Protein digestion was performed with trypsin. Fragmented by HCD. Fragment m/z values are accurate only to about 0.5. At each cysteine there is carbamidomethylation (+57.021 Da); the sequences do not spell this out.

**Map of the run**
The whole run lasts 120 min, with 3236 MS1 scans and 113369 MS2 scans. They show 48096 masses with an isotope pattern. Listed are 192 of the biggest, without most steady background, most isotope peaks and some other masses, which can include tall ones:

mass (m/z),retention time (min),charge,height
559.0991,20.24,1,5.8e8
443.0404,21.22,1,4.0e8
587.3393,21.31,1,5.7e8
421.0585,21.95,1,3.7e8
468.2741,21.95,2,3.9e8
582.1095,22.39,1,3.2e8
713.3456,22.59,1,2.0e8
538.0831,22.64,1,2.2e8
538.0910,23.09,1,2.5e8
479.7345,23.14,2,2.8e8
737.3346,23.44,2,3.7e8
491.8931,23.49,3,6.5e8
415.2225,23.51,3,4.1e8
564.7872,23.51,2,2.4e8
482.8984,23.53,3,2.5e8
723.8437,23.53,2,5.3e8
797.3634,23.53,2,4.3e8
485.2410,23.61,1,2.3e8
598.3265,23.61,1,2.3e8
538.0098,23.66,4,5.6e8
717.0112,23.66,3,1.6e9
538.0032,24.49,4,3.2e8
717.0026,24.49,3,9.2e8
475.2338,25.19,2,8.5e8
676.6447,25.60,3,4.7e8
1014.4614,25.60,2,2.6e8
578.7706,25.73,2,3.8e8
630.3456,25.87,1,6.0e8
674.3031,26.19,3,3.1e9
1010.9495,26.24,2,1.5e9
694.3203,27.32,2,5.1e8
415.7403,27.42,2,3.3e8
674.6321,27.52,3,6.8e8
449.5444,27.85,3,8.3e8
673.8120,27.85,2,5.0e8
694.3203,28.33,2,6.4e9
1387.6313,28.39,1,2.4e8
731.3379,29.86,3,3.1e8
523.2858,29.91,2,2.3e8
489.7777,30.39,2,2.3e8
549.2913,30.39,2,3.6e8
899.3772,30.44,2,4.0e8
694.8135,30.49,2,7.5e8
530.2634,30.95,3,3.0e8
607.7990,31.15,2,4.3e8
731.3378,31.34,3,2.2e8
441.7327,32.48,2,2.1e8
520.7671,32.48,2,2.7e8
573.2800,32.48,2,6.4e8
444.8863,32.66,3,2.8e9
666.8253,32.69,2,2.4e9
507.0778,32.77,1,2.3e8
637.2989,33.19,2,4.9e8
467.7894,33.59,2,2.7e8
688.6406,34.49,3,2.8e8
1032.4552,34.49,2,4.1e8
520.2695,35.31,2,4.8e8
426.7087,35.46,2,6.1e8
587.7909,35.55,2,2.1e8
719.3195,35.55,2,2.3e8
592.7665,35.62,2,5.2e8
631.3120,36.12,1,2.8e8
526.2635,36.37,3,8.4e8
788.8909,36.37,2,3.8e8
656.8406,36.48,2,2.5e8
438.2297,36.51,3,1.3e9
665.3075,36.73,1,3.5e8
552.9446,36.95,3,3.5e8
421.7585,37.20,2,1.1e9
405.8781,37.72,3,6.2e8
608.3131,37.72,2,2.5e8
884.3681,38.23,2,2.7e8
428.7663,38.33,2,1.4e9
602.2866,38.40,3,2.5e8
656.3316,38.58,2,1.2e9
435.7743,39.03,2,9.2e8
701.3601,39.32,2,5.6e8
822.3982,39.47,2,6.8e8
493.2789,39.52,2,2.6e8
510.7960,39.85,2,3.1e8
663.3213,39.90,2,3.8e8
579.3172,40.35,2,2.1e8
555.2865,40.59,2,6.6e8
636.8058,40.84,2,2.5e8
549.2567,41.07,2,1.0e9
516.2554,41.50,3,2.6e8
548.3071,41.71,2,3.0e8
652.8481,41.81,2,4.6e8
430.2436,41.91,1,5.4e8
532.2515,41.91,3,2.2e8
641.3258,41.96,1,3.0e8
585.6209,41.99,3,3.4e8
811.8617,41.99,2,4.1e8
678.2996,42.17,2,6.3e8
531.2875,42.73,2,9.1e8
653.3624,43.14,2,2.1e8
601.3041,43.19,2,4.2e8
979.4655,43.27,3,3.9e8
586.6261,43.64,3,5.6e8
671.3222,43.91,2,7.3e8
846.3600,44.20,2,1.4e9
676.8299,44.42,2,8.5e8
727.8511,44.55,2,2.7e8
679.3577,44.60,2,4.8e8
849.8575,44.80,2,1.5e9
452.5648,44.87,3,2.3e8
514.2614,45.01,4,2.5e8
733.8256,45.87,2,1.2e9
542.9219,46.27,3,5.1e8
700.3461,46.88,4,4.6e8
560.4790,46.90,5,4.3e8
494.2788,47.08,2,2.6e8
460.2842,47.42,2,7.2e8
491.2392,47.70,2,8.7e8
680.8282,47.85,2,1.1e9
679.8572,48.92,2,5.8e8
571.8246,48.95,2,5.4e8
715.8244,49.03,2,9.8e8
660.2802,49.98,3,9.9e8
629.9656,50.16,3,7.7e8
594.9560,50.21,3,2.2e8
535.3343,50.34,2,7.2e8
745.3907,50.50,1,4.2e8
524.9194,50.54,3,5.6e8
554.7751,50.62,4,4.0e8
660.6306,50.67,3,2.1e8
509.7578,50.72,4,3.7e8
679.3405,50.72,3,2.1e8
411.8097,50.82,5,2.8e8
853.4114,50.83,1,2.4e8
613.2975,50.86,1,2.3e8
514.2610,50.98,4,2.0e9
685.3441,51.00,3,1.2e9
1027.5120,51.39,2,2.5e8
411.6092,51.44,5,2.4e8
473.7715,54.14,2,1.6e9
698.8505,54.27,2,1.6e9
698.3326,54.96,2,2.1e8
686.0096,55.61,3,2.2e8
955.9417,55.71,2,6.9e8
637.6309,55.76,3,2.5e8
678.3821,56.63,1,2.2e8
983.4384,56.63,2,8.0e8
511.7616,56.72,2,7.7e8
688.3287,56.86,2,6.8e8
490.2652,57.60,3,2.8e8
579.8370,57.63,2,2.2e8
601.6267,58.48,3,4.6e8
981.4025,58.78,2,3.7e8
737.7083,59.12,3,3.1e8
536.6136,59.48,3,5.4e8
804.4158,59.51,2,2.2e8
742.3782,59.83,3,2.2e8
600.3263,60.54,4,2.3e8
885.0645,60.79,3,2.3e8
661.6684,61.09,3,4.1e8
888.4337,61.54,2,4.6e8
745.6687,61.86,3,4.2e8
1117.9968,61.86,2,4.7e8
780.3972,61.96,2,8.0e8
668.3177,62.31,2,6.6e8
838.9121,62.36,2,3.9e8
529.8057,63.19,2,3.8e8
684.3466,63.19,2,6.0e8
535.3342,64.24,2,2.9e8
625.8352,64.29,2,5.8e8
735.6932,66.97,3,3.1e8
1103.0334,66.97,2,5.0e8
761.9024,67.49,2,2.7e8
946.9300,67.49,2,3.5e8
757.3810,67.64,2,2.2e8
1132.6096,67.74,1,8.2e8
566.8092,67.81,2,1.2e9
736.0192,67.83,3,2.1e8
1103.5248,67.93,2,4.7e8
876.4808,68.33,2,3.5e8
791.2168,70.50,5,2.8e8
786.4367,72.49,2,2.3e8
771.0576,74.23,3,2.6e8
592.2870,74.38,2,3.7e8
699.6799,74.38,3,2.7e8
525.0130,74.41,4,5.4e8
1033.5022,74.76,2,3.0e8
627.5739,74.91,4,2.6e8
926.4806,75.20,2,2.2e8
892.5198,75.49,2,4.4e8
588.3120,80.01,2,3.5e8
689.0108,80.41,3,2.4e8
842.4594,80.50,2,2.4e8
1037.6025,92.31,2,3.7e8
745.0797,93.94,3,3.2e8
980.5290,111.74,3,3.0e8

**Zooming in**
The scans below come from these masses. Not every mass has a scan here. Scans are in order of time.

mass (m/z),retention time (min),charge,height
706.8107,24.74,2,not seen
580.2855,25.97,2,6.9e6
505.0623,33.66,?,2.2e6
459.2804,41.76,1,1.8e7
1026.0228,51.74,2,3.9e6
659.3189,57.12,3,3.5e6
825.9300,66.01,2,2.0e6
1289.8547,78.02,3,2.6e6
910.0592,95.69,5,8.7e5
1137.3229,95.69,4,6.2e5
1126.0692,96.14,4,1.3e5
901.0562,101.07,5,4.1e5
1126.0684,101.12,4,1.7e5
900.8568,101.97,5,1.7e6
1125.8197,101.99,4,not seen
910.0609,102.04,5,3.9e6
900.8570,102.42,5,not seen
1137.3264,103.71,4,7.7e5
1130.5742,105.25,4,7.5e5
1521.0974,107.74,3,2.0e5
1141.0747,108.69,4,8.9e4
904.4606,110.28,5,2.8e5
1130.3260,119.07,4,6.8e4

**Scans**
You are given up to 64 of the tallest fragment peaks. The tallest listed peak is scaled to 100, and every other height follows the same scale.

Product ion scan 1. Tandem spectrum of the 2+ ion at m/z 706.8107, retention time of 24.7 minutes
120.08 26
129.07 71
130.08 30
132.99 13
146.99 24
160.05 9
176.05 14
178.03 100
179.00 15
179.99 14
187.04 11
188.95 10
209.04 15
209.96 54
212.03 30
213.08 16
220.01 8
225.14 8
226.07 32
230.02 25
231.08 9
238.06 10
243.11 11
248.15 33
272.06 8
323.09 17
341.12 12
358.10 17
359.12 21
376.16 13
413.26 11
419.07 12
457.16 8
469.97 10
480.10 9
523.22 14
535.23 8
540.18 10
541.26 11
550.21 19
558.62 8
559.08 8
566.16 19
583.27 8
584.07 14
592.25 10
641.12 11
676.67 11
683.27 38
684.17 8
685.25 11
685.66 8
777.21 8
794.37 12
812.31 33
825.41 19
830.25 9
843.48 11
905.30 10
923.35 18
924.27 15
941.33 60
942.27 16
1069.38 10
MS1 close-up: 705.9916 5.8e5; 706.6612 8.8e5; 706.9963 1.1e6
Ion assignments:
ion	m/z
imm. F	120.08
y1-18	129.07
y1	146.99
b2-18	212.03
b2	230.02
y2	248.15
y3-17	359.12
y3	376.16
y4	523.22
y8(2+)	535.23
y9(2+)	592.25
y5	683.27
y5+i	684.17
y6	812.31
y7-18	923.35
y7	941.33
y7+i	942.27
y8	1069.38
ID: (carb)-ADNKEECFQTK, high

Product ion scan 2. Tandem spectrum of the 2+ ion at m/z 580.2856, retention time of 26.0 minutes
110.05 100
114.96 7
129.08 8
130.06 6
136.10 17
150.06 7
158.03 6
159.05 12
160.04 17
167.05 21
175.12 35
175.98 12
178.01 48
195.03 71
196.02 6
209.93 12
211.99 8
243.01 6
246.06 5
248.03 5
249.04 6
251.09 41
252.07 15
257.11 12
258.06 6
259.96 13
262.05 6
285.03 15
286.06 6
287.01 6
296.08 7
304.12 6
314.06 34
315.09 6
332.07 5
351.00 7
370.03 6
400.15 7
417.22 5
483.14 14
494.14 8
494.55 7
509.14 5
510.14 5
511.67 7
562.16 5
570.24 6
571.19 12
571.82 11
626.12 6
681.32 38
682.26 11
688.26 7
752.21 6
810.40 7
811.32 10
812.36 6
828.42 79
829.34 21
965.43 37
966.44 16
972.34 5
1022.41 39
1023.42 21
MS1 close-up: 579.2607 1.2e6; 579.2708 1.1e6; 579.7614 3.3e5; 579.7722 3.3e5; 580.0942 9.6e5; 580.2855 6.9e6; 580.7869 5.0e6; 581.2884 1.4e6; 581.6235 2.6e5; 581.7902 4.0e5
Ion assignments:
ion	m/z
imm. Y	136.10
y1-17	158.03
a2	167.05
y1	175.12
b2	195.03
y2-17	287.01
b3-18	314.06
b3	332.07
y3-17	400.15
y3	417.22
y7(2+)	483.14
p-18(2+)	571.19
y5	681.32
y5+i	682.26
y6-18	810.40
y6-17	811.32
y6-17+i	812.36
y6	828.42
y6+i	829.34
y7	965.43
y7+i	966.44
y8	1022.41
y8+i	1023.42
ID: HGHFTYIER, very high

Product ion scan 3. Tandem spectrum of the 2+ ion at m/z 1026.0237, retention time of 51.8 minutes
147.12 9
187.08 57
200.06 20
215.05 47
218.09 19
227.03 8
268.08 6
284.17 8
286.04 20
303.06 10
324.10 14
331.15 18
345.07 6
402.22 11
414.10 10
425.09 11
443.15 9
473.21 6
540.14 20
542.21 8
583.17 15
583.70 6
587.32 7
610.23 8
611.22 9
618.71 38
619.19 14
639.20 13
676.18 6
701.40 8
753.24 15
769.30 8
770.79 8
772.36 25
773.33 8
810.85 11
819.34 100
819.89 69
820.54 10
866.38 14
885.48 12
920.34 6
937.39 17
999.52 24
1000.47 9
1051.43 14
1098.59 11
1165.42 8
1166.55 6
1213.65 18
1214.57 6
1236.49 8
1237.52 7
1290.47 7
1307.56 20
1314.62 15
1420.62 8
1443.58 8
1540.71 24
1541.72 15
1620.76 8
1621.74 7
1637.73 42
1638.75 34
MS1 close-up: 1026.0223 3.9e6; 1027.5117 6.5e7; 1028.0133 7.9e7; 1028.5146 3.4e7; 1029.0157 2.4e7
Ion assignments:
ion	m/z
y1	147.12
a2	187.08
y2-18	200.06
b2	215.05
y2	218.09
b3-18	268.08
b3	286.04
y3	331.15
y4	402.22
b4	414.10
y5	473.21
y6	587.32
y7	701.40
y15(2+)	770.79
y8	772.36
y8+i	773.33
y16(2+)	819.34
y9	885.48
y10	999.52
y10+i	1000.47
y11	1098.59
y12	1213.65
y12+i	1214.57
y13	1314.62
y14	1443.58
y15	1540.71
y15+i	1541.72
y16-17	1620.76
y16	1637.73
y16+i	1638.75
ID: DVAQPPETDVNLANNAALAK, very high

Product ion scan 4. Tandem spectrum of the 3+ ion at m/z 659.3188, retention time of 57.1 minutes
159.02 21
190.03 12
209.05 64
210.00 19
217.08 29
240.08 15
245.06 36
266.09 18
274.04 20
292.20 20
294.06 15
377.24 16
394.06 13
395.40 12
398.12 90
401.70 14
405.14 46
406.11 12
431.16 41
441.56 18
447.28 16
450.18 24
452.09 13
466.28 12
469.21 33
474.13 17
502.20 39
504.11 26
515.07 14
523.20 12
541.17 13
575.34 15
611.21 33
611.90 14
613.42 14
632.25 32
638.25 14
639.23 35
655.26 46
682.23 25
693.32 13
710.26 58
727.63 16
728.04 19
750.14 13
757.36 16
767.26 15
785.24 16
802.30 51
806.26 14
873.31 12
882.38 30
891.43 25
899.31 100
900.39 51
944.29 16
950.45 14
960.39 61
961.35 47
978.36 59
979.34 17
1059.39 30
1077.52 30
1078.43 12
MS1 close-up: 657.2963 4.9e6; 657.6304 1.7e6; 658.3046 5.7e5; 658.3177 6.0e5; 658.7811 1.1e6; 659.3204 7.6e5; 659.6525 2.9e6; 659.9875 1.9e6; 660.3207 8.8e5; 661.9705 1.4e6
Ion assignments:
ion	m/z
imm. W	159.02
y2	190.03
b3-18	274.04
b3	292.20
y4	398.12
y7(2+)	401.70
b4	405.14
b4+i	406.11
y8(2+)	450.18
y5-17	452.09
y5	469.21
b5	504.11
b6	632.25
y6-17	638.25
y6	655.26
y7-17	785.24
y7	802.30
b9-18	873.31
b9	891.43
y8	899.31
y8+i	900.39
y18(2+) or b10-18	960.39
b10	978.36
b10+i	979.34
b11	1077.52
b11+i	1078.43
ID: GPHLVQSDGSVPFWAHAGN, very high

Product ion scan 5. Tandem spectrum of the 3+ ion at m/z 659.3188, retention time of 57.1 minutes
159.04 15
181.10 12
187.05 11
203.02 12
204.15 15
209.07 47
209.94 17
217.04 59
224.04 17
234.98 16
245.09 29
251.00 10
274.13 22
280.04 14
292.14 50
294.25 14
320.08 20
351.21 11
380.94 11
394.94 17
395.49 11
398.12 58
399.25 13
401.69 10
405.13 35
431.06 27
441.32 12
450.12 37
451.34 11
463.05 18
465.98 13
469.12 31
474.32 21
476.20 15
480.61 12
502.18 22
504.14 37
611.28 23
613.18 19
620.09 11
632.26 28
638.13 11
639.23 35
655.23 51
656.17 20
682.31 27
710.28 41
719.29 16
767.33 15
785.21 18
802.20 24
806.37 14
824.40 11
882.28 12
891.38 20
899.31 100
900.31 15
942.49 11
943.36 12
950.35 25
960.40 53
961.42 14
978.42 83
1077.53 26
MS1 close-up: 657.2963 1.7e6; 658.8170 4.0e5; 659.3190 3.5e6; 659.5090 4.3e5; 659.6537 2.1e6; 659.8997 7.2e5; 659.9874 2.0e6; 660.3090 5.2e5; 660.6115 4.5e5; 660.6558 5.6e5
Same precursor as scan 4 and at about the same time. The peaks in common include that scan's b11, y4, y5, y6, y7, y7(2+), y8 and y8(2+).
Ion assignments:
ion	m/z
imm. W	159.04
b4(2+)	203.02
b3	292.14
y4	398.12
y4+i	399.25
y7(2+)	401.69
b4	405.13
y8(2+)	450.12
y5	469.12
a5	476.20
b10-18(2+)	480.61
b5	504.14
b6	632.26
y6	655.23
y6+i	656.17
b7	719.29
y7-17	785.21
y7	802.20
a8	806.37
y8-17	882.28
b9	891.38
y8	899.31
y8+i	900.31
y18(2+) or b10-18	960.40
b10	978.42
b11	1077.53
ID: GPHLVQSDGSVPFWAHAGN, very high

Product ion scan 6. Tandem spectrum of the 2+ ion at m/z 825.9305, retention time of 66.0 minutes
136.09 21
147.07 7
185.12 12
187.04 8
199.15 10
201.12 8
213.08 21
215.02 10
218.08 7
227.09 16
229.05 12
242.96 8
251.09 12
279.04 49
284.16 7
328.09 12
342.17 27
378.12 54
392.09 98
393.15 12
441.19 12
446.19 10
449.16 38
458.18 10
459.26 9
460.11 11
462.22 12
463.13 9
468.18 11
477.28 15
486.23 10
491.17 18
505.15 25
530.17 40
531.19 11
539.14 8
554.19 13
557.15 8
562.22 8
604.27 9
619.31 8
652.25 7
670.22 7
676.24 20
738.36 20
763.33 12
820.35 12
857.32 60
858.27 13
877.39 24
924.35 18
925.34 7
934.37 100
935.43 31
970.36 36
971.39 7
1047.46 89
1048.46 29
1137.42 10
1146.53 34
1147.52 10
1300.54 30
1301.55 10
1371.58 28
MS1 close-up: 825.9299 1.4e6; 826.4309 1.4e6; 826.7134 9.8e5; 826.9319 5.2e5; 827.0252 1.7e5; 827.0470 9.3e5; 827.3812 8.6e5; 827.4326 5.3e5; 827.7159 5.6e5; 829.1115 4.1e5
Ion assignments:
ion	m/z
y1	147.07
y2-17	201.12
y2	218.08
a2	251.09
b2	279.04
y3	378.12
b3	392.09
b3+i	393.15
y4	449.16
y11(2+)	468.18
a4	477.28
b4	505.15
y5	562.22
b5	604.27
y6	619.31
y7	676.24
y8	763.33
y9	820.35
y10	877.39
y11	934.37
y11+i	935.43
y12	1047.46
y12+i	1048.46
y13	1146.53
y13+i	1147.52
ID: YDLLVIGGGSGGLACAK, very high

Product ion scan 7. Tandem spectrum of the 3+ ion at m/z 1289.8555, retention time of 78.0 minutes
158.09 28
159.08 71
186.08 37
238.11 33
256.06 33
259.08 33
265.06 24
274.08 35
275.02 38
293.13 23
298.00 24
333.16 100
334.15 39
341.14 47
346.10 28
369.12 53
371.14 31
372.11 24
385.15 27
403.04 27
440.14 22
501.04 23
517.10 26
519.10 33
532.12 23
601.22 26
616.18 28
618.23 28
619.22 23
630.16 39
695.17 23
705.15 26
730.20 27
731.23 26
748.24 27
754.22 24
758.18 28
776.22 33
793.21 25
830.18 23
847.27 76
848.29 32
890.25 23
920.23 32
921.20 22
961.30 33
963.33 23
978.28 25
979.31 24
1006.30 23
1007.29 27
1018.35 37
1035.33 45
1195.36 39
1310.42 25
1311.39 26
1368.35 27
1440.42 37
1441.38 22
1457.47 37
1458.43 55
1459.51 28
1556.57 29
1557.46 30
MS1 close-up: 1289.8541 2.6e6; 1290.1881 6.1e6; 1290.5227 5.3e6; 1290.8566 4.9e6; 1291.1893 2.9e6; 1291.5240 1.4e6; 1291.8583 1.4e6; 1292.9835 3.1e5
Ion assignments:
ion	m/z
a2	158.09
imm. W	159.08
b2	186.08
b3	333.16
b4	519.10
y4-18	532.12
b5-17	616.18
b6-17	776.22
b6	793.21
y6-17	830.18
y6	847.27
y6+i	848.29
b8-17	961.30
y16(2+) or b16-18(2+)	963.33
b8	978.28
y7	1007.29
b9-17	1018.35
b9	1035.33
y9	1195.36
y10	1310.42
y11-17	1440.42
y11-17+i	1441.38
y11	1457.47
y12	1556.57
y12+i	1557.46
ID: NAFWNCANGITYEQNCPTGLVFDTSCHCCNWA, high

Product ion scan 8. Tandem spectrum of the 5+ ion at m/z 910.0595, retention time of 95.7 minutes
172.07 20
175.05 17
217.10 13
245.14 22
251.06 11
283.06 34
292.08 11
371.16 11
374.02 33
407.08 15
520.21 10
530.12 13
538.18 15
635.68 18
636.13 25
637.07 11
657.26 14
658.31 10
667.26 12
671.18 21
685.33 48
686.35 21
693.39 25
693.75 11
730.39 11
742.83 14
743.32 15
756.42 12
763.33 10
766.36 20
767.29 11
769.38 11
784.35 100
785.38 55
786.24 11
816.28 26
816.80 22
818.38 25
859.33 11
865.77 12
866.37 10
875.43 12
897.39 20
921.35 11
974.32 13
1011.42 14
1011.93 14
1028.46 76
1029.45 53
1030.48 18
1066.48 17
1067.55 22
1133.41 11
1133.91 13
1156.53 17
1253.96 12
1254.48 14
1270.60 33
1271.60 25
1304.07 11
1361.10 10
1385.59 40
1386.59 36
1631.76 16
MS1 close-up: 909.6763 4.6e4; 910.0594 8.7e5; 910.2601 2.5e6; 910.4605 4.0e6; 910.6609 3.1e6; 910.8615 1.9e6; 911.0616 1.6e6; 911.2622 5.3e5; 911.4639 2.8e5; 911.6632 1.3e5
Ion assignments:
ion	m/z
y1	175.05
b2	251.06
b5-18	520.21
y4	530.12
b5	538.18
a6	657.26
y5	658.31
b6-18	667.26
b6	685.33
b6+i	686.35
y11(2+)	693.39
y12(2+)	742.83
b7-18	766.36
b7-18+i	767.29
b7	784.35
b7+i	785.38
y6	818.38
y8-17 or y16(2+)	1011.42
y8	1028.46
y8+i	1029.45
b10	1066.48
y9	1156.53
y20(2+) or b22-18(2+)	1253.96
y10	1271.60
y21(2+)	1304.07
y11	1385.59
y11+i	1386.59
y13	1631.76
ID: LHTDAFVPGQPFELQFLVLENEYQVFVNS(fo)KPICQFAHR, moderate; alternatively LHTDAFVPGQPFELQFLVLENEYQVFVNSK(fo)PICQFAHR, very low
The peaks do not settle the modification site.

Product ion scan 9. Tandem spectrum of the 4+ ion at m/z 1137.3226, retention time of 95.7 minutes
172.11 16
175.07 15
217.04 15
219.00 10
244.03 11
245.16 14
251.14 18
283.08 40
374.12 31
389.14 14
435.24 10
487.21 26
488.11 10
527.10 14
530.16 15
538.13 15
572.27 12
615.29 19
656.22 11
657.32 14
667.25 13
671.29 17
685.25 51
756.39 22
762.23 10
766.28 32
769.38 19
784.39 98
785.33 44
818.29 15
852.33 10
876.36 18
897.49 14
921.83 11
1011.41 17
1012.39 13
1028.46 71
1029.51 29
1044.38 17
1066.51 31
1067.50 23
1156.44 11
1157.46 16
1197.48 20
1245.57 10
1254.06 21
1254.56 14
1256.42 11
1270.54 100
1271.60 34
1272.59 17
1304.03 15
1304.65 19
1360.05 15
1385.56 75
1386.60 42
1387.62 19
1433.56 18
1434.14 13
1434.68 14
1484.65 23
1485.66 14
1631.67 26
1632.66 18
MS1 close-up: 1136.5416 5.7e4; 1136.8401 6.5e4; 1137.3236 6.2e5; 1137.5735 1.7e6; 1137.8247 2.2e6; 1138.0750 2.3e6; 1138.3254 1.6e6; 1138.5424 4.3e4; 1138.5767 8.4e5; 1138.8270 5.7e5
Ion assignments:
ion	m/z
y1	175.07
b2	251.14
y4	530.16
b5	538.13
a6	657.32
b6-18	667.25
b6	685.25
a7	756.39
b7-18	766.28
b7	784.39
b7+i	785.33
y6	818.29
y8-17 or y16(2+)	1011.41
y8	1028.46
y8+i	1029.51
b10	1066.51
b10+i	1067.50
y9	1156.44
y19(2+)	1197.48
y20(2+) or b22-18(2+)	1254.06
y10	1271.60
y10+i	1272.59
y21(2+)	1304.03
y22(2+)	1360.05
y11	1385.56
y11+i	1386.60
y23(2+)	1433.56
y12	1484.65
y12+i	1485.66
y13	1631.67
y13+i	1632.66
ID: LHTDAFVPGQPFELQFLVLENEYQVFVNS(fo)KPICQFAHR, moderate; alternatively LHTDAFVPGQPFELQFLVLENEYQVFVNSK(fo)PICQFAHR, very low
The peaks do not settle the modification site.

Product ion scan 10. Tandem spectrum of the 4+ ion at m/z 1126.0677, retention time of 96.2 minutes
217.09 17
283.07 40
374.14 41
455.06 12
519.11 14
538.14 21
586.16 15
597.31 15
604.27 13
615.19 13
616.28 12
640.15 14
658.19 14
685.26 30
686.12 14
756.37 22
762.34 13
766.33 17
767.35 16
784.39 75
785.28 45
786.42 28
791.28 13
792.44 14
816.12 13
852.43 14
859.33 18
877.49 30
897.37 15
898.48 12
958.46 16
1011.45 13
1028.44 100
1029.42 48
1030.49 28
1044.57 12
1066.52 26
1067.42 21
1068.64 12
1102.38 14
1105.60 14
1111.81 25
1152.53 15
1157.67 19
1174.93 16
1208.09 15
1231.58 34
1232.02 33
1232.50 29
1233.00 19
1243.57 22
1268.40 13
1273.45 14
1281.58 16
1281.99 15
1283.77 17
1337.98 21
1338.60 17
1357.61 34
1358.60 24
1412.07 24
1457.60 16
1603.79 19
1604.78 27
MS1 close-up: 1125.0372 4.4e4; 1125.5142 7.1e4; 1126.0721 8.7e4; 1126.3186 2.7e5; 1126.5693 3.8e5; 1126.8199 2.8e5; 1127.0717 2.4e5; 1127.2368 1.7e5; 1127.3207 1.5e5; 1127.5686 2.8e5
Ion assignments: no assignments
ID: not identified

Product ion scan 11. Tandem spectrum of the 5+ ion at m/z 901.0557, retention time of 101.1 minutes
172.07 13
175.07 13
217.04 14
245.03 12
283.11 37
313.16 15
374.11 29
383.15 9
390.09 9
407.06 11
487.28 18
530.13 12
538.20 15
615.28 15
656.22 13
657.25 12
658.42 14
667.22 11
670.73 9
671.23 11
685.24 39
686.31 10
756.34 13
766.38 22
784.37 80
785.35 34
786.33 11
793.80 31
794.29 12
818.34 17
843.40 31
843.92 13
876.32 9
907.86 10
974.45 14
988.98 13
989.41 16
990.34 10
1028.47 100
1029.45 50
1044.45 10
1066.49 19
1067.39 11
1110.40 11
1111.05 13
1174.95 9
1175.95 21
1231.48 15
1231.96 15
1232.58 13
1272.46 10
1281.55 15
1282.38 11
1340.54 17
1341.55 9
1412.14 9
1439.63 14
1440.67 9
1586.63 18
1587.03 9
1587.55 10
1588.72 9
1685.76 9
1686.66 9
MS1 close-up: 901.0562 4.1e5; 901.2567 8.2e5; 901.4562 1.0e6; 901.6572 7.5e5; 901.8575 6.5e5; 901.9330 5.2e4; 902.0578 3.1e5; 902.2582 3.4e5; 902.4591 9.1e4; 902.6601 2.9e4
Ion assignments:
ion	m/z
y1	175.07
y3	383.15
y4	530.13
b5	538.20
y5	658.42
b6-18	667.22
y11(2+)	670.73
b6	685.24
b6+i	686.31
a7	756.34
b7-18	766.38
b7	784.37
b7+i	785.35
y13(2+)	793.80
y6	818.34
y14(2+)	843.40
y16(2+)	988.98
y8	1028.47
y8+i	1029.45
b10	1066.49
b10+i	1067.39
y19(2+)	1174.95
y20(2+)	1231.96
y21(2+)	1281.55
y11	1340.54
y11+i	1341.55
y12 or b13	1439.63
y13	1586.63
y14	1685.76
y14+i	1686.66
ID: LHTDAFVPGQPFELQFLVLENEYQVFVN(-nh3)SKPICQFAHR, moderate

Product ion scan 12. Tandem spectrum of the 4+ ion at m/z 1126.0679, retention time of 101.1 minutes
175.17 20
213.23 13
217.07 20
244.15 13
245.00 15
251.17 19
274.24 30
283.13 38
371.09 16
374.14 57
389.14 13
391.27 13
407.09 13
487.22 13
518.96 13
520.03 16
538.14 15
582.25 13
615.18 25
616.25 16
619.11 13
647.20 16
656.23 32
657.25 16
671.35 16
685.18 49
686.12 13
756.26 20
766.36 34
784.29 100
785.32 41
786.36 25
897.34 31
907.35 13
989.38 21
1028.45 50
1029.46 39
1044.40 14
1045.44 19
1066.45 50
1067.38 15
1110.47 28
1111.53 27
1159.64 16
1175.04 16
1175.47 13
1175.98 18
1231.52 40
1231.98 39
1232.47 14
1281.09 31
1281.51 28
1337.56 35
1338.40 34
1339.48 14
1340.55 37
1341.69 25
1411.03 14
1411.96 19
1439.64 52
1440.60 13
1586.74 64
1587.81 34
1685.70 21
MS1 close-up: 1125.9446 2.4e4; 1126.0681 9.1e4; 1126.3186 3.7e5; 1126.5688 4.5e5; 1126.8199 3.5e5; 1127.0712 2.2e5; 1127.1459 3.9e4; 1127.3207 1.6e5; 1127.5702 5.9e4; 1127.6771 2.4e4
Ion assignments:
ion	m/z
y1	175.17
b2	251.17
b5	538.14
b11(2+)	582.25
b12(2+)	656.23
b6	685.18
b6+i	686.12
b7-18	766.36
b7	784.29
b7+i	785.32
y15(2+)	907.35
y16(2+)	989.38
y8	1028.45
y8+i	1029.46
b10	1066.45
b10+i	1067.38
y18(2+)	1110.47
y19(2+)	1175.04
y20(2+)	1231.52
y21(2+)	1281.09
y22(2+)	1337.56
y11	1340.55
y11+i	1341.69
y23(2+)	1411.03
y12 or b13	1439.64
y13	1586.74
y13+i	1587.81
y14	1685.70
ID: LHTDAFVPGQPFELQFLVLENEYQVFVN(-nh3)SKPICQFAHR, moderate

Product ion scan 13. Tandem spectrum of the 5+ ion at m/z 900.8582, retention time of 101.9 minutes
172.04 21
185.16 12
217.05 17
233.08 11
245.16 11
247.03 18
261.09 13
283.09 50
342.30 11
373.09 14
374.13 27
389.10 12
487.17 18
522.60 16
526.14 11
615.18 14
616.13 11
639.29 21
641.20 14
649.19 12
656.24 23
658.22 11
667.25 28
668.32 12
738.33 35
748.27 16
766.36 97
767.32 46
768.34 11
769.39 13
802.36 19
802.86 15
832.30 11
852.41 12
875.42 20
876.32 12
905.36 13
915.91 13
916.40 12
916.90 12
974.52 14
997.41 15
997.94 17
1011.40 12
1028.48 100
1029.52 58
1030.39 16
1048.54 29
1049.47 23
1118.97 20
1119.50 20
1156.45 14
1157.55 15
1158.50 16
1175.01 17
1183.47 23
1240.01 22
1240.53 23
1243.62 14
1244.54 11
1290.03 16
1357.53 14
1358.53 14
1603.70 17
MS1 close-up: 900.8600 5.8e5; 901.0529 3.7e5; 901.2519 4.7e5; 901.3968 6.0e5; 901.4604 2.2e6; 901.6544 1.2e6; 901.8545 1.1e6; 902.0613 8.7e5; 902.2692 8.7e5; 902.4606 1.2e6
Ion assignments:
ion	m/z
b2-18	233.08
a6	639.29
y5-17	641.20
b6-18	649.19
y5	658.22
b6	667.25
b6+i	668.32
a7	738.33
b7-18	748.27
b7	766.36
b7+i	767.32
y13(2+)	802.36
b16(2+)	905.36
y15(2+)	915.91
y8-17 or b18(2+)	1011.40
y8	1028.48
y8+i	1029.52
b10	1048.54
b10+i	1049.47
y27(3+) or y18(2+)	1119.50
y9	1156.45
b30(3+)	1158.50
y19(2+)	1183.47
y20(2+)	1240.53
y10	1243.62
y10+i	1244.54
y21(2+)	1290.03
y11	1357.53
y11+i	1358.53
y13	1603.70
ID: LHTD(-h2o)AFVPGQPFELQFLVLENEYQVFVNSKPICQFAHR, moderate; alternatively LHT(-h2o)DAFVPGQPFELQFLVLENEYQVFVNSKPICQFAHR, very low
The peaks do not settle the modification site.

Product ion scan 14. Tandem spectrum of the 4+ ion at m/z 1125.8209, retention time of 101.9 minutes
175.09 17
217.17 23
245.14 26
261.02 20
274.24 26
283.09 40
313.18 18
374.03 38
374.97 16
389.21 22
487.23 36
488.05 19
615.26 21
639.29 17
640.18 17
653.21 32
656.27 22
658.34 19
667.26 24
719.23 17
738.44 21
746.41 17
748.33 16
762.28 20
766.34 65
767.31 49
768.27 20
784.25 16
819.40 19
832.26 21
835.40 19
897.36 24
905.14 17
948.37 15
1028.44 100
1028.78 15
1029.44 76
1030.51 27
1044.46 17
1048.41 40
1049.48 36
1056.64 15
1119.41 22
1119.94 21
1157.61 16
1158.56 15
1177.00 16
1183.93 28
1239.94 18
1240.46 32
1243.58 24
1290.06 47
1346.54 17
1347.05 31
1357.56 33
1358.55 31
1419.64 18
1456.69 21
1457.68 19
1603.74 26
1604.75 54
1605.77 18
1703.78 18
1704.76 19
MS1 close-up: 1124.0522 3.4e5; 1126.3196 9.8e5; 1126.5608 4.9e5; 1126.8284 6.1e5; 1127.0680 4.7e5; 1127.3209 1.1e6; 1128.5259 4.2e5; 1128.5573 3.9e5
Ion assignments:
ion	m/z
y1	175.09
a6	639.29
y5	658.34
b6	667.26
b7-18	748.33
b7	766.34
a8	835.40
y8	1028.44
b10	1048.41
y27(3+) or y18(2+)	1119.41
y19(2+)	1183.93
y20(2+)	1240.46
y10	1243.58
y21(2+)	1290.06
y22(2+)	1346.54
y11	1357.56
y11+i	1358.55
y23(2+)	1419.64
y12	1456.69
y12+i	1457.68
y13	1603.74
y26(2+)	1604.75
ID: LHTD(-h2o)AFVPGQPFELQFLVLENEYQVFVNSKPICQFAHR, moderate; alternatively LHT(-h2o)DAFVPGQPFELQFLVLENEYQVFVNSKPICQFAHR, very low
The peaks do not settle the modification site.

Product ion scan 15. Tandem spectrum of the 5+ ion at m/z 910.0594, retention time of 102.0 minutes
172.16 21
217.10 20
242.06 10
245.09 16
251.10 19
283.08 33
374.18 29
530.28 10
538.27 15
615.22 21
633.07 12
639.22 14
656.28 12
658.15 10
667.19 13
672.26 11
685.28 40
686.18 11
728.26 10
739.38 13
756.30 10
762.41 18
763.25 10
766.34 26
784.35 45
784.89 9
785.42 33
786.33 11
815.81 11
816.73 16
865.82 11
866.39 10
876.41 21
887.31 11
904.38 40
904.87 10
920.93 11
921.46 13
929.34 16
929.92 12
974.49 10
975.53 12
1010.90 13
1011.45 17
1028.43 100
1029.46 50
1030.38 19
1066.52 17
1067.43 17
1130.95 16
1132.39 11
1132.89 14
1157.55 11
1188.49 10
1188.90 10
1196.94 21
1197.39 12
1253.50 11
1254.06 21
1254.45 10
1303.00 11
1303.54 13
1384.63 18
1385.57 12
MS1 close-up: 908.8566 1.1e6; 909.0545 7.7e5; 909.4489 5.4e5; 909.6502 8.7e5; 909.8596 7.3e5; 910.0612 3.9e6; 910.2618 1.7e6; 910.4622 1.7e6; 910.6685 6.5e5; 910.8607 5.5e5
Ion assignments:
ion	m/z
b2	251.10
y4	530.28
b5	538.27
y5	658.15
b6-18	667.19
b6	685.28
b6+i	686.18
b7-18	766.34
b7	784.35
y15(2+)	929.92
y8-17 or y16(2+)	1011.45
y8	1028.43
y8+i	1029.46
b10	1066.52
y19(2+)	1197.39
y20(2+) or b22-18(2+)	1254.06
y21(2+)	1303.54
ID: LHTDAFVPGQPFELQFLVLENEYQVFVNS(fo)KPICQFAHR, very low

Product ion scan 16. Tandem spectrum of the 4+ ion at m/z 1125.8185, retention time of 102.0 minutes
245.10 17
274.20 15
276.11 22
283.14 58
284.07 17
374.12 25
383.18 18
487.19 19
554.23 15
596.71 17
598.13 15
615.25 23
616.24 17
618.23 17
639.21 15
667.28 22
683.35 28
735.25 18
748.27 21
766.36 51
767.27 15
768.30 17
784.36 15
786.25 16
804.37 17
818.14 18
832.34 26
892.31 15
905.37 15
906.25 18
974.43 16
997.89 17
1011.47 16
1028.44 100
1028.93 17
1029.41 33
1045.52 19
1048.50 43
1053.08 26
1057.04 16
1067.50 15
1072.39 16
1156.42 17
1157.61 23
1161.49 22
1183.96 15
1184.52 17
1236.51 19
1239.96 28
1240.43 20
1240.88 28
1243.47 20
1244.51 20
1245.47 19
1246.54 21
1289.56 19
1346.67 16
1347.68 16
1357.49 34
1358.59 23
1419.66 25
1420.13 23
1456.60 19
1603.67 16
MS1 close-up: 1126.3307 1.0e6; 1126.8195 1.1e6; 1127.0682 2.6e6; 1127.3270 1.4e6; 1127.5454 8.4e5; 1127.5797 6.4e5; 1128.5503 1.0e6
Ion assignments:
ion	m/z
y3	383.18
b6	667.28
b7-18	748.27
b7	766.36
b7+i	767.27
b14(2+)	768.30
b15(2+)	832.34
b16(2+)	905.37
y8-17 or b18(2+)	1011.47
y8	1028.44
b10	1048.50
y9	1156.42
y10	1243.47
y21(2+)	1289.56
y22(2+)	1346.67
y11	1357.49
y11+i	1358.59
y23(2+)	1419.66
y12	1456.60
y13	1603.67
ID: LHTD(-h2o)AFVPGQPFELQFLVLENEYQVFVNSKPICQFAHR, very low; alternatively LHT(-h2o)DAFVPGQPFELQFLVLENEYQVFVNSKPICQFAHR, very low
The peaks do not settle the modification site.

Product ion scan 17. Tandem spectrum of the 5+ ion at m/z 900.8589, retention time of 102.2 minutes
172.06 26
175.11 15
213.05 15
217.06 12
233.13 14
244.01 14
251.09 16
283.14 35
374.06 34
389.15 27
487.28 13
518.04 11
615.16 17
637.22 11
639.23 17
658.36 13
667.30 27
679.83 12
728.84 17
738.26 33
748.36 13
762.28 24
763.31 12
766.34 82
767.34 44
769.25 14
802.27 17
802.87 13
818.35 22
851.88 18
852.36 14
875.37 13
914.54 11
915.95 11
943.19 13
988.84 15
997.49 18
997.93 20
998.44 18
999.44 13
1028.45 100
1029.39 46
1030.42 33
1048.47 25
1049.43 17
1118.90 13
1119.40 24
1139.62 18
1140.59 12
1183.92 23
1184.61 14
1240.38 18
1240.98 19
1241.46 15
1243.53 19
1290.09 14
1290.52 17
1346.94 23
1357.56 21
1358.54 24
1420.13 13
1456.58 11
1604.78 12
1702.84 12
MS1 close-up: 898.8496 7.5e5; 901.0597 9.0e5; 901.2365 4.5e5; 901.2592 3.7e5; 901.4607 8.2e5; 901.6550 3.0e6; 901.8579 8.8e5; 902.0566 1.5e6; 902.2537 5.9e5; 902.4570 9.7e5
Ion assignments:
ion	m/z
y1	175.11
b2-18	233.13
b2	251.09
a6	639.23
y5	658.36
b6	667.30
y12(2+)	728.84
b7-18	748.36
b7	766.34
b7+i	767.34
y6	818.35
y14(2+)	851.88
y15(2+)	915.95
y16(2+)	997.49
y8	1028.45
y8+i	1029.39
b10	1048.47
b10+i	1049.43
y27(3+) or y18(2+)	1119.40
y9-17	1139.62
y9-17+i	1140.59
y19(2+)	1183.92
y20(2+)	1240.38
y10	1243.53
y21(2+)	1290.09
y11	1357.56
y23(2+)	1420.13
y12	1456.58
y26(2+)	1604.78
y14	1702.84
ID: LHTD(-h2o)AFVPGQPFELQFLVLENEYQVFVNSKPICQFAHR, moderate; alternatively LHT(-h2o)DAFVPGQPFELQFLVLENEYQVFVNSKPICQFAHR, very low
The peaks do not settle the modification site.

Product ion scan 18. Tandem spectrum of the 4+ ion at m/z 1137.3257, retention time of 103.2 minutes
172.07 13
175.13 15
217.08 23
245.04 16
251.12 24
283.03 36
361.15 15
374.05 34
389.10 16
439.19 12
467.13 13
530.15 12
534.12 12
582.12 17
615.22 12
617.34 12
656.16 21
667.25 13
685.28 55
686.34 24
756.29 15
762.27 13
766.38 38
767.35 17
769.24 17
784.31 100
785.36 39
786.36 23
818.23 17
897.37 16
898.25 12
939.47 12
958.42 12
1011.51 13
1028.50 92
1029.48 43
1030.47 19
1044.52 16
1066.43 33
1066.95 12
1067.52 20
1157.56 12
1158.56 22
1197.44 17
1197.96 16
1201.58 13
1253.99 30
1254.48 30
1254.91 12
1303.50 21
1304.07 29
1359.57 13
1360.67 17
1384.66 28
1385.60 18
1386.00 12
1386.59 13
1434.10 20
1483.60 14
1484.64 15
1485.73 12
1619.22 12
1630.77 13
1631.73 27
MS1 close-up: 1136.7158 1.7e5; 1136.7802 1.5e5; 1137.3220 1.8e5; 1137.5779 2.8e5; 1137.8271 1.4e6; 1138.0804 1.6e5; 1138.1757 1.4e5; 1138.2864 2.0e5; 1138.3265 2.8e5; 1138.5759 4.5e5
Ion assignments:
ion	m/z
y1	175.13
b2	251.12
a4	439.19
b4	467.13
y4	530.15
b6-18	667.25
b6	685.28
b6+i	686.34
a7	756.29
b7-18	766.38
b7-18+i	767.35
b7	784.31
b7+i	785.36
y6	818.23
y8	1028.50
y8+i	1029.48
b10	1066.43
y19(2+)	1197.44
y20(2+)	1253.99
y21(2+)	1304.07
y22(2+) or y34(3+)	1360.67
y11	1385.60
y23(2+)	1434.10
y12	1484.64
y12+i	1485.73
y26(2+)	1619.22
y13	1631.73
ID: LHTDAFVPGQPFELQFLVLENEYQVFVNS(fo)KPICQFAHR, low; alternatively LHTDAFVPGQPFELQFLVLENEYQVFVNNKPICQFAHR at M+1, very low; alternatively LHTDAFVPGQPFELQFLVLENEYQVFVNSK(fo)PICQFAHR, very low

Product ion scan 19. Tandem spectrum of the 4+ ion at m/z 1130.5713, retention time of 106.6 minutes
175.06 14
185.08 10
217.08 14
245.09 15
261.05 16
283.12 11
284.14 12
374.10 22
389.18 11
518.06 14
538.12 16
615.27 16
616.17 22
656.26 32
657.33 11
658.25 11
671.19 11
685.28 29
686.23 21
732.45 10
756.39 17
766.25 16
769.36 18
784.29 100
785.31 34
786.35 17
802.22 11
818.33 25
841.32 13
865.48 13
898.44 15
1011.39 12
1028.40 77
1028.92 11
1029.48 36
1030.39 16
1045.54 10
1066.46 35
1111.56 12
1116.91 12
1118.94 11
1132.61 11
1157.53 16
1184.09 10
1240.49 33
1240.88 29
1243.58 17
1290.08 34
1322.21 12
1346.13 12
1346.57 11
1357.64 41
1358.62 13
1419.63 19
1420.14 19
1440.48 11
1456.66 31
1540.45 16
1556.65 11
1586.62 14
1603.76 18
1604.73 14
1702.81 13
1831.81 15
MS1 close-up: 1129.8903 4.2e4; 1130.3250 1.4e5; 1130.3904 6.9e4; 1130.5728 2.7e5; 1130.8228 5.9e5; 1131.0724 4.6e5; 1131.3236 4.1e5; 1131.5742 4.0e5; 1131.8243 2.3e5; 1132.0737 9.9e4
Ion assignments:
ion	m/z
y1	175.06
b5	538.12
b12(2+)	656.26
y5	658.25
b6	685.28
a7	756.39
b7-18	766.25
b7	784.29
b7+i	785.31
y6	818.33
b15(2+)	841.32
y22(3+)	898.44
y8-17	1011.39
y8	1028.40
b10	1066.46
b20-18(2+)	1132.61
y19(2+)	1184.09
y20(2+)	1240.49
y10	1243.58
y21(2+)	1290.08
y22(2+)	1346.57
y11	1357.64
y11+i	1358.62
y23(2+)	1420.14
y12	1456.66
y13	1603.76
y13+i	1604.73
y14	1702.81
ID: LHTDAFVPGQPFELQFLVLEN(deam)EYQVFVNSKPICQFAHR, very low; alternatively LHTDAFVPGQPFELQFLVLENEYQVFVNSKPICQFAHR at M+1, very low; alternatively LHTDAFVPGQPFELQFLVLENEYQ(deam)VFVNSKPICQFAHR, very low; alternatively LHTDAFVPGQ(deam)PFELQFLVLENEYQVFVNSKPICQFAHR, very low

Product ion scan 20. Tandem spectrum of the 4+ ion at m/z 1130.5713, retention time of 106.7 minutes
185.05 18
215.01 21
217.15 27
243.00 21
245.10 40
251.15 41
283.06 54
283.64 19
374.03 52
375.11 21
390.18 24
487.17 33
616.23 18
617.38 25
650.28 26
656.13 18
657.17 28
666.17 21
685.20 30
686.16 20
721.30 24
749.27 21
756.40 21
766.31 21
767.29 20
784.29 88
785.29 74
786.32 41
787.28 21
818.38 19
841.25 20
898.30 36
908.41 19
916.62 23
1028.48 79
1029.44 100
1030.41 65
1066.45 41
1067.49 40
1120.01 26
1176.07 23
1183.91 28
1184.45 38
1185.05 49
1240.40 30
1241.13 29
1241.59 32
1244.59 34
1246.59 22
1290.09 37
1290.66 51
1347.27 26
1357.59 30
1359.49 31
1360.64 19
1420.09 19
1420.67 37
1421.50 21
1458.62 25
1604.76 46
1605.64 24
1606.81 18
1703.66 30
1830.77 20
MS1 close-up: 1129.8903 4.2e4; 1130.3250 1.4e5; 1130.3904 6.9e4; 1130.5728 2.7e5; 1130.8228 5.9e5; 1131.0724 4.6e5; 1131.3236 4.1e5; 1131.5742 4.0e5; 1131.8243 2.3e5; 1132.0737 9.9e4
Ion assignments:
ion	m/z
b2	251.15
b12(2+)	656.13
b6	685.20
a7	756.40
b7-18	766.31
b7	784.29
y6	818.38
b15(2+)	841.25
y22(3+)	898.30
y15(2+)	916.62
y8	1028.48
b10	1066.45
y18(2+) or y27(3+)	1120.01
y19(2+)	1184.45
y20(2+)	1240.40
y21(2+)	1290.09
y23(2+)	1420.67
b25(2+)	1458.62
y13	1604.76
y13+i	1605.64
ID: LHTDAFVPGQPFELQFLVLENEYQVFVN(deam)SKPICQFAHR, low; alternatively LHTDAFVPGQPFELQFLVLENEYQ(deam)VFVNSKPICQFAHR, very low; alternatively LHTDAFVPGQPFELQFLVLEN(deam)EYQVFVNSKPICQFAHR, very low; alternatively LHTDAFVPGQPFELQFLVLENEYQVFVNSKPICQ(deam)FAHR, very low
The peaks do not settle the modification site.

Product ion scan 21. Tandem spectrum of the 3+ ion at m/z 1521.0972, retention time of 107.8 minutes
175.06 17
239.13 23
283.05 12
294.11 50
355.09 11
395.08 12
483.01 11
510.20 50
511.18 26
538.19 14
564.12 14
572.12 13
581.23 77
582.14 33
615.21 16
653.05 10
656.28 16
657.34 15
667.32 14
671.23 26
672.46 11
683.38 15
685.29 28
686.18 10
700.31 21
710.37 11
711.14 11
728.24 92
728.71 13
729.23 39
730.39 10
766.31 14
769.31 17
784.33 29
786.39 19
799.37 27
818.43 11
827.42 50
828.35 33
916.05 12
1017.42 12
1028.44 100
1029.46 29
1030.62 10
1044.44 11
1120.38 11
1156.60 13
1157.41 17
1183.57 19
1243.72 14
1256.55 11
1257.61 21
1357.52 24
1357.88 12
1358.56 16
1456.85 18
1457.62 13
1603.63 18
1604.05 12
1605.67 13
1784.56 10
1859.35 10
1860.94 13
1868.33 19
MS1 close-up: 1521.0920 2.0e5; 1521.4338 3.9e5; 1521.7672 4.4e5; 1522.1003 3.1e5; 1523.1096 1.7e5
Ion assignments:
ion	m/z
y1	175.06
b2	294.11
b3	395.08
b4	510.20
b5	581.23
b5+i	582.14
a6	700.31
b6-18	710.37
b6	728.24
a7	799.37
y6	818.43
b7	827.42
b7+i	828.35
y15(2+)	916.05
y8	1028.44
y8+i	1029.46
y9	1156.60
y19(2+)	1183.57
y10	1243.72
y12	1456.85
y13	1603.63
y31-17(2+) or y31-18(2+)	1859.35
y31(2+)	1868.33
ID: (carb)-LHTDAFVPGQPFELQFLVLENEYQVFVNSKPICQFAHR, low

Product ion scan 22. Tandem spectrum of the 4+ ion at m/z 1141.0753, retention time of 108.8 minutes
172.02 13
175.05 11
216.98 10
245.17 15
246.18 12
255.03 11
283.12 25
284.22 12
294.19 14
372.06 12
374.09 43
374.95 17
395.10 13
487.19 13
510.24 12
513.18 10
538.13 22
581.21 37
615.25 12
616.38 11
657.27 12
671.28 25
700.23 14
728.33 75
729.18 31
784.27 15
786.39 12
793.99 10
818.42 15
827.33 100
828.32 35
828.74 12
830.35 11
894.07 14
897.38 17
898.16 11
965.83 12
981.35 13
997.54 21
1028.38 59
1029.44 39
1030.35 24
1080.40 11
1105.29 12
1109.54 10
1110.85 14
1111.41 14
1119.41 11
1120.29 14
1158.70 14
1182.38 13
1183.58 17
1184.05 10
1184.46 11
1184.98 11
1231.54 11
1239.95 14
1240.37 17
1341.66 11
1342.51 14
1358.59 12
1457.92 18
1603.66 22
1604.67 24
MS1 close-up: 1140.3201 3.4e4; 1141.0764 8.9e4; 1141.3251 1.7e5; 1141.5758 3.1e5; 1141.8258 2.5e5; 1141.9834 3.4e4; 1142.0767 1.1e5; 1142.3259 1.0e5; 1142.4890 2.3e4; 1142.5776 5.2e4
Ion assignments:
ion	m/z
y1	175.05
b2	294.19
b3	395.10
b4	510.24
y4-17	513.18
b5	581.21
b6	728.33
b6+i	729.18
y6	818.42
b7	827.33
b7+i	828.32
b9	981.35
y16(2+)	997.54
y8	1028.38
y8+i	1029.44
b10	1109.54
y27(3+) or y18(2+)	1119.41
y19(2+)	1183.58
y20(2+)	1240.37
y13	1603.66
y26(2+)	1604.67
ID: (carb)-LHTDAFVPGQPFELQFLVLENEYQVFVNSKPICQFAHR, high

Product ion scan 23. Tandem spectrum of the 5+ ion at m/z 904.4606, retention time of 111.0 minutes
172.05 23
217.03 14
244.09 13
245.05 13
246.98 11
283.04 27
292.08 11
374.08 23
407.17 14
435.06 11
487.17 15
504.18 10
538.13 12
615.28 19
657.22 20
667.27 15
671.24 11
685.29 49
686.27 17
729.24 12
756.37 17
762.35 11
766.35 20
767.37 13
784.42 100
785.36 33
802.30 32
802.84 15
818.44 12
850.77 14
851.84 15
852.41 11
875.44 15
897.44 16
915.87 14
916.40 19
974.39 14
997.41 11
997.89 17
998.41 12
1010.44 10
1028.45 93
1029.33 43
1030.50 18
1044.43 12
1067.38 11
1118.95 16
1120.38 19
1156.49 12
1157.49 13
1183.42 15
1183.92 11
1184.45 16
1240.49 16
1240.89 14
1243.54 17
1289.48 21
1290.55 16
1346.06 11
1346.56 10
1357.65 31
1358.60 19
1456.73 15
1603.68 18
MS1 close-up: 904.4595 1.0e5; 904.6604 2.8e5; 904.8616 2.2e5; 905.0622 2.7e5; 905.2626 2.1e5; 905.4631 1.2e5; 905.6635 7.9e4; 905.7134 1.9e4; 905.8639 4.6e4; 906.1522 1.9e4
Compared with scan 22, the neutral mass is about 43.01 Da lighter. Recurring here: that scan's y6, y8, y13 and y19(2+). Shifted by that mass: that scan's b5 to 538.13, b6 to 685.29, b7 to 784.42.
Ion assignments:
ion	m/z
b5	538.13
b6-18	667.27
b6	685.29
b6+i	686.27
a7	756.37
b7-18	766.35
b7-18+i	767.37
b7	784.42
b7+i	785.36
y13(2+)	802.30
y6	818.44
y8-18	1010.44
y8	1028.45
y8+i	1029.33
y9	1156.49
y19(2+)	1183.42
y10	1243.54
y21(2+)	1289.48
y22(2+)	1346.06
y11	1357.65
y11+i	1358.60
y12	1456.73
y13	1603.68
ID: LHTDAFVPGQPFELQFLVLENEYQVFVNSKPICQFAHR, high

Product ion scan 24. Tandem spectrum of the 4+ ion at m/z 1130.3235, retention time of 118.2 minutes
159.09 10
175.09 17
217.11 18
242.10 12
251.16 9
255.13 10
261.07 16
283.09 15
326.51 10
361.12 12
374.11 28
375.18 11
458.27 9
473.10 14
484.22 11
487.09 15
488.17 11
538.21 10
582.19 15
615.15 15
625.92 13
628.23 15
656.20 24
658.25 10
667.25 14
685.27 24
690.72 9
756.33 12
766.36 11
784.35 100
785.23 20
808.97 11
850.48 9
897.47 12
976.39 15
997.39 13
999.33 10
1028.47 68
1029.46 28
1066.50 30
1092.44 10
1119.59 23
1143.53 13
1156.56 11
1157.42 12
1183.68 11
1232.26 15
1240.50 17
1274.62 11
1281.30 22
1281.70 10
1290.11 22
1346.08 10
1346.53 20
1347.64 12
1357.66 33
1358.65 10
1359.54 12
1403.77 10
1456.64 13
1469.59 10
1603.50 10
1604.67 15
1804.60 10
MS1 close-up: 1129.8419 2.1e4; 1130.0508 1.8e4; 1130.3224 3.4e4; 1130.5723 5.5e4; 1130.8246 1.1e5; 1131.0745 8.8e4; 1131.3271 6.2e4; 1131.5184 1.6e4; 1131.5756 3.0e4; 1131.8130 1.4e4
Same neutral mass as scan 23, at another charge, but 7 min later. Recurring here: that scan's b6, b7, y8, y9, y11, y12, y19(2+) and y22(2+).
Ion assignments:
ion	m/z
y1	175.09
b2	251.16
b5	538.21
b11(2+)	582.19
y5	658.25
b6-18	667.25
b6	685.27
a7	756.33
b7-18	766.36
b7	784.35
b7+i	785.23
y16(2+)	997.39
y8	1028.47
y8+i	1029.46
b10	1066.50
y9	1156.56
y19(2+)	1183.68
y20(2+)	1240.50
y21(2+)	1290.11
y22(2+)	1346.53
y11	1357.66
y11+i	1358.65
y12	1456.64
y26(2+)	1604.67
ID: LHTDAFVPGQPFELQFLVLENEYQVFVNSKPICQFAHR, very high

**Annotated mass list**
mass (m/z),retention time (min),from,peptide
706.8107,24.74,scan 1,(carb)-ADNKEECFQTK
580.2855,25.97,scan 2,HGHFTYIER
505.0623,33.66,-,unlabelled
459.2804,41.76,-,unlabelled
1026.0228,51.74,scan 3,DVAQPPETDVNLANNAALAK
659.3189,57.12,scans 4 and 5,GPHLVQSDGSVPFWAHAGN
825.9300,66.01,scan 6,YDLLVIGGGSGGLACAK
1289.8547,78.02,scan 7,NAFWNCANGITYEQNCPTGLVFDTSCHCCNWA
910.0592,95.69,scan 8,LHTDAFVPGQPFELQFLVLENEYQVFVNS(fo)KPICQFAHR (site uncertain)
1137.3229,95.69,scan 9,LHTDAFVPGQPFELQFLVLENEYQVFVNS(fo)KPICQFAHR (site uncertain)
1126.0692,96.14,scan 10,unlabelled
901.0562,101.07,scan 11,LHTDAFVPGQPFELQFLVLENEYQVFVN(-nh3)SKPICQFAHR (uncertain)
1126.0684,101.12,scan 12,LHTDAFVPGQPFELQFLVLENEYQVFVN(-nh3)SKPICQFAHR (uncertain)
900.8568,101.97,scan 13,LHTD(-h2o)AFVPGQPFELQFLVLENEYQVFVNSKPICQFAHR (site uncertain)
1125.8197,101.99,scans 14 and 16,LHTD(-h2o)AFVPGQPFELQFLVLENEYQVFVNSKPICQFAHR (site uncertain)
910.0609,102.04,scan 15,LHTDAFVPGQPFELQFLVLENEYQVFVNS(fo)KPICQFAHR (only a guess)
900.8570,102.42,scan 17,LHTD(-h2o)AFVPGQPFELQFLVLENEYQVFVNSKPICQFAHR (site uncertain)
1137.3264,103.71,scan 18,LHTDAFVPGQPFELQFLVLENEYQVFVNS(fo)KPICQFAHR (uncertain)
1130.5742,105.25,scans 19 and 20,LHTDAFVPGQPFELQFLVLENEYQVFVN(deam)SKPICQFAHR (only a guess)
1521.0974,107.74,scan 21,(carb)-LHTDAFVPGQPFELQFLVLENEYQVFVNSKPICQFAHR (only a guess)
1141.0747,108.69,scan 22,(carb)-LHTDAFVPGQPFELQFLVLENEYQVFVNSKPICQFAHR
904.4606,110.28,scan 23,LHTDAFVPGQPFELQFLVLENEYQVFVNSKPICQFAHR
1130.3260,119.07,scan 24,LHTDAFVPGQPFELQFLVLENEYQVFVNSKPICQFAHR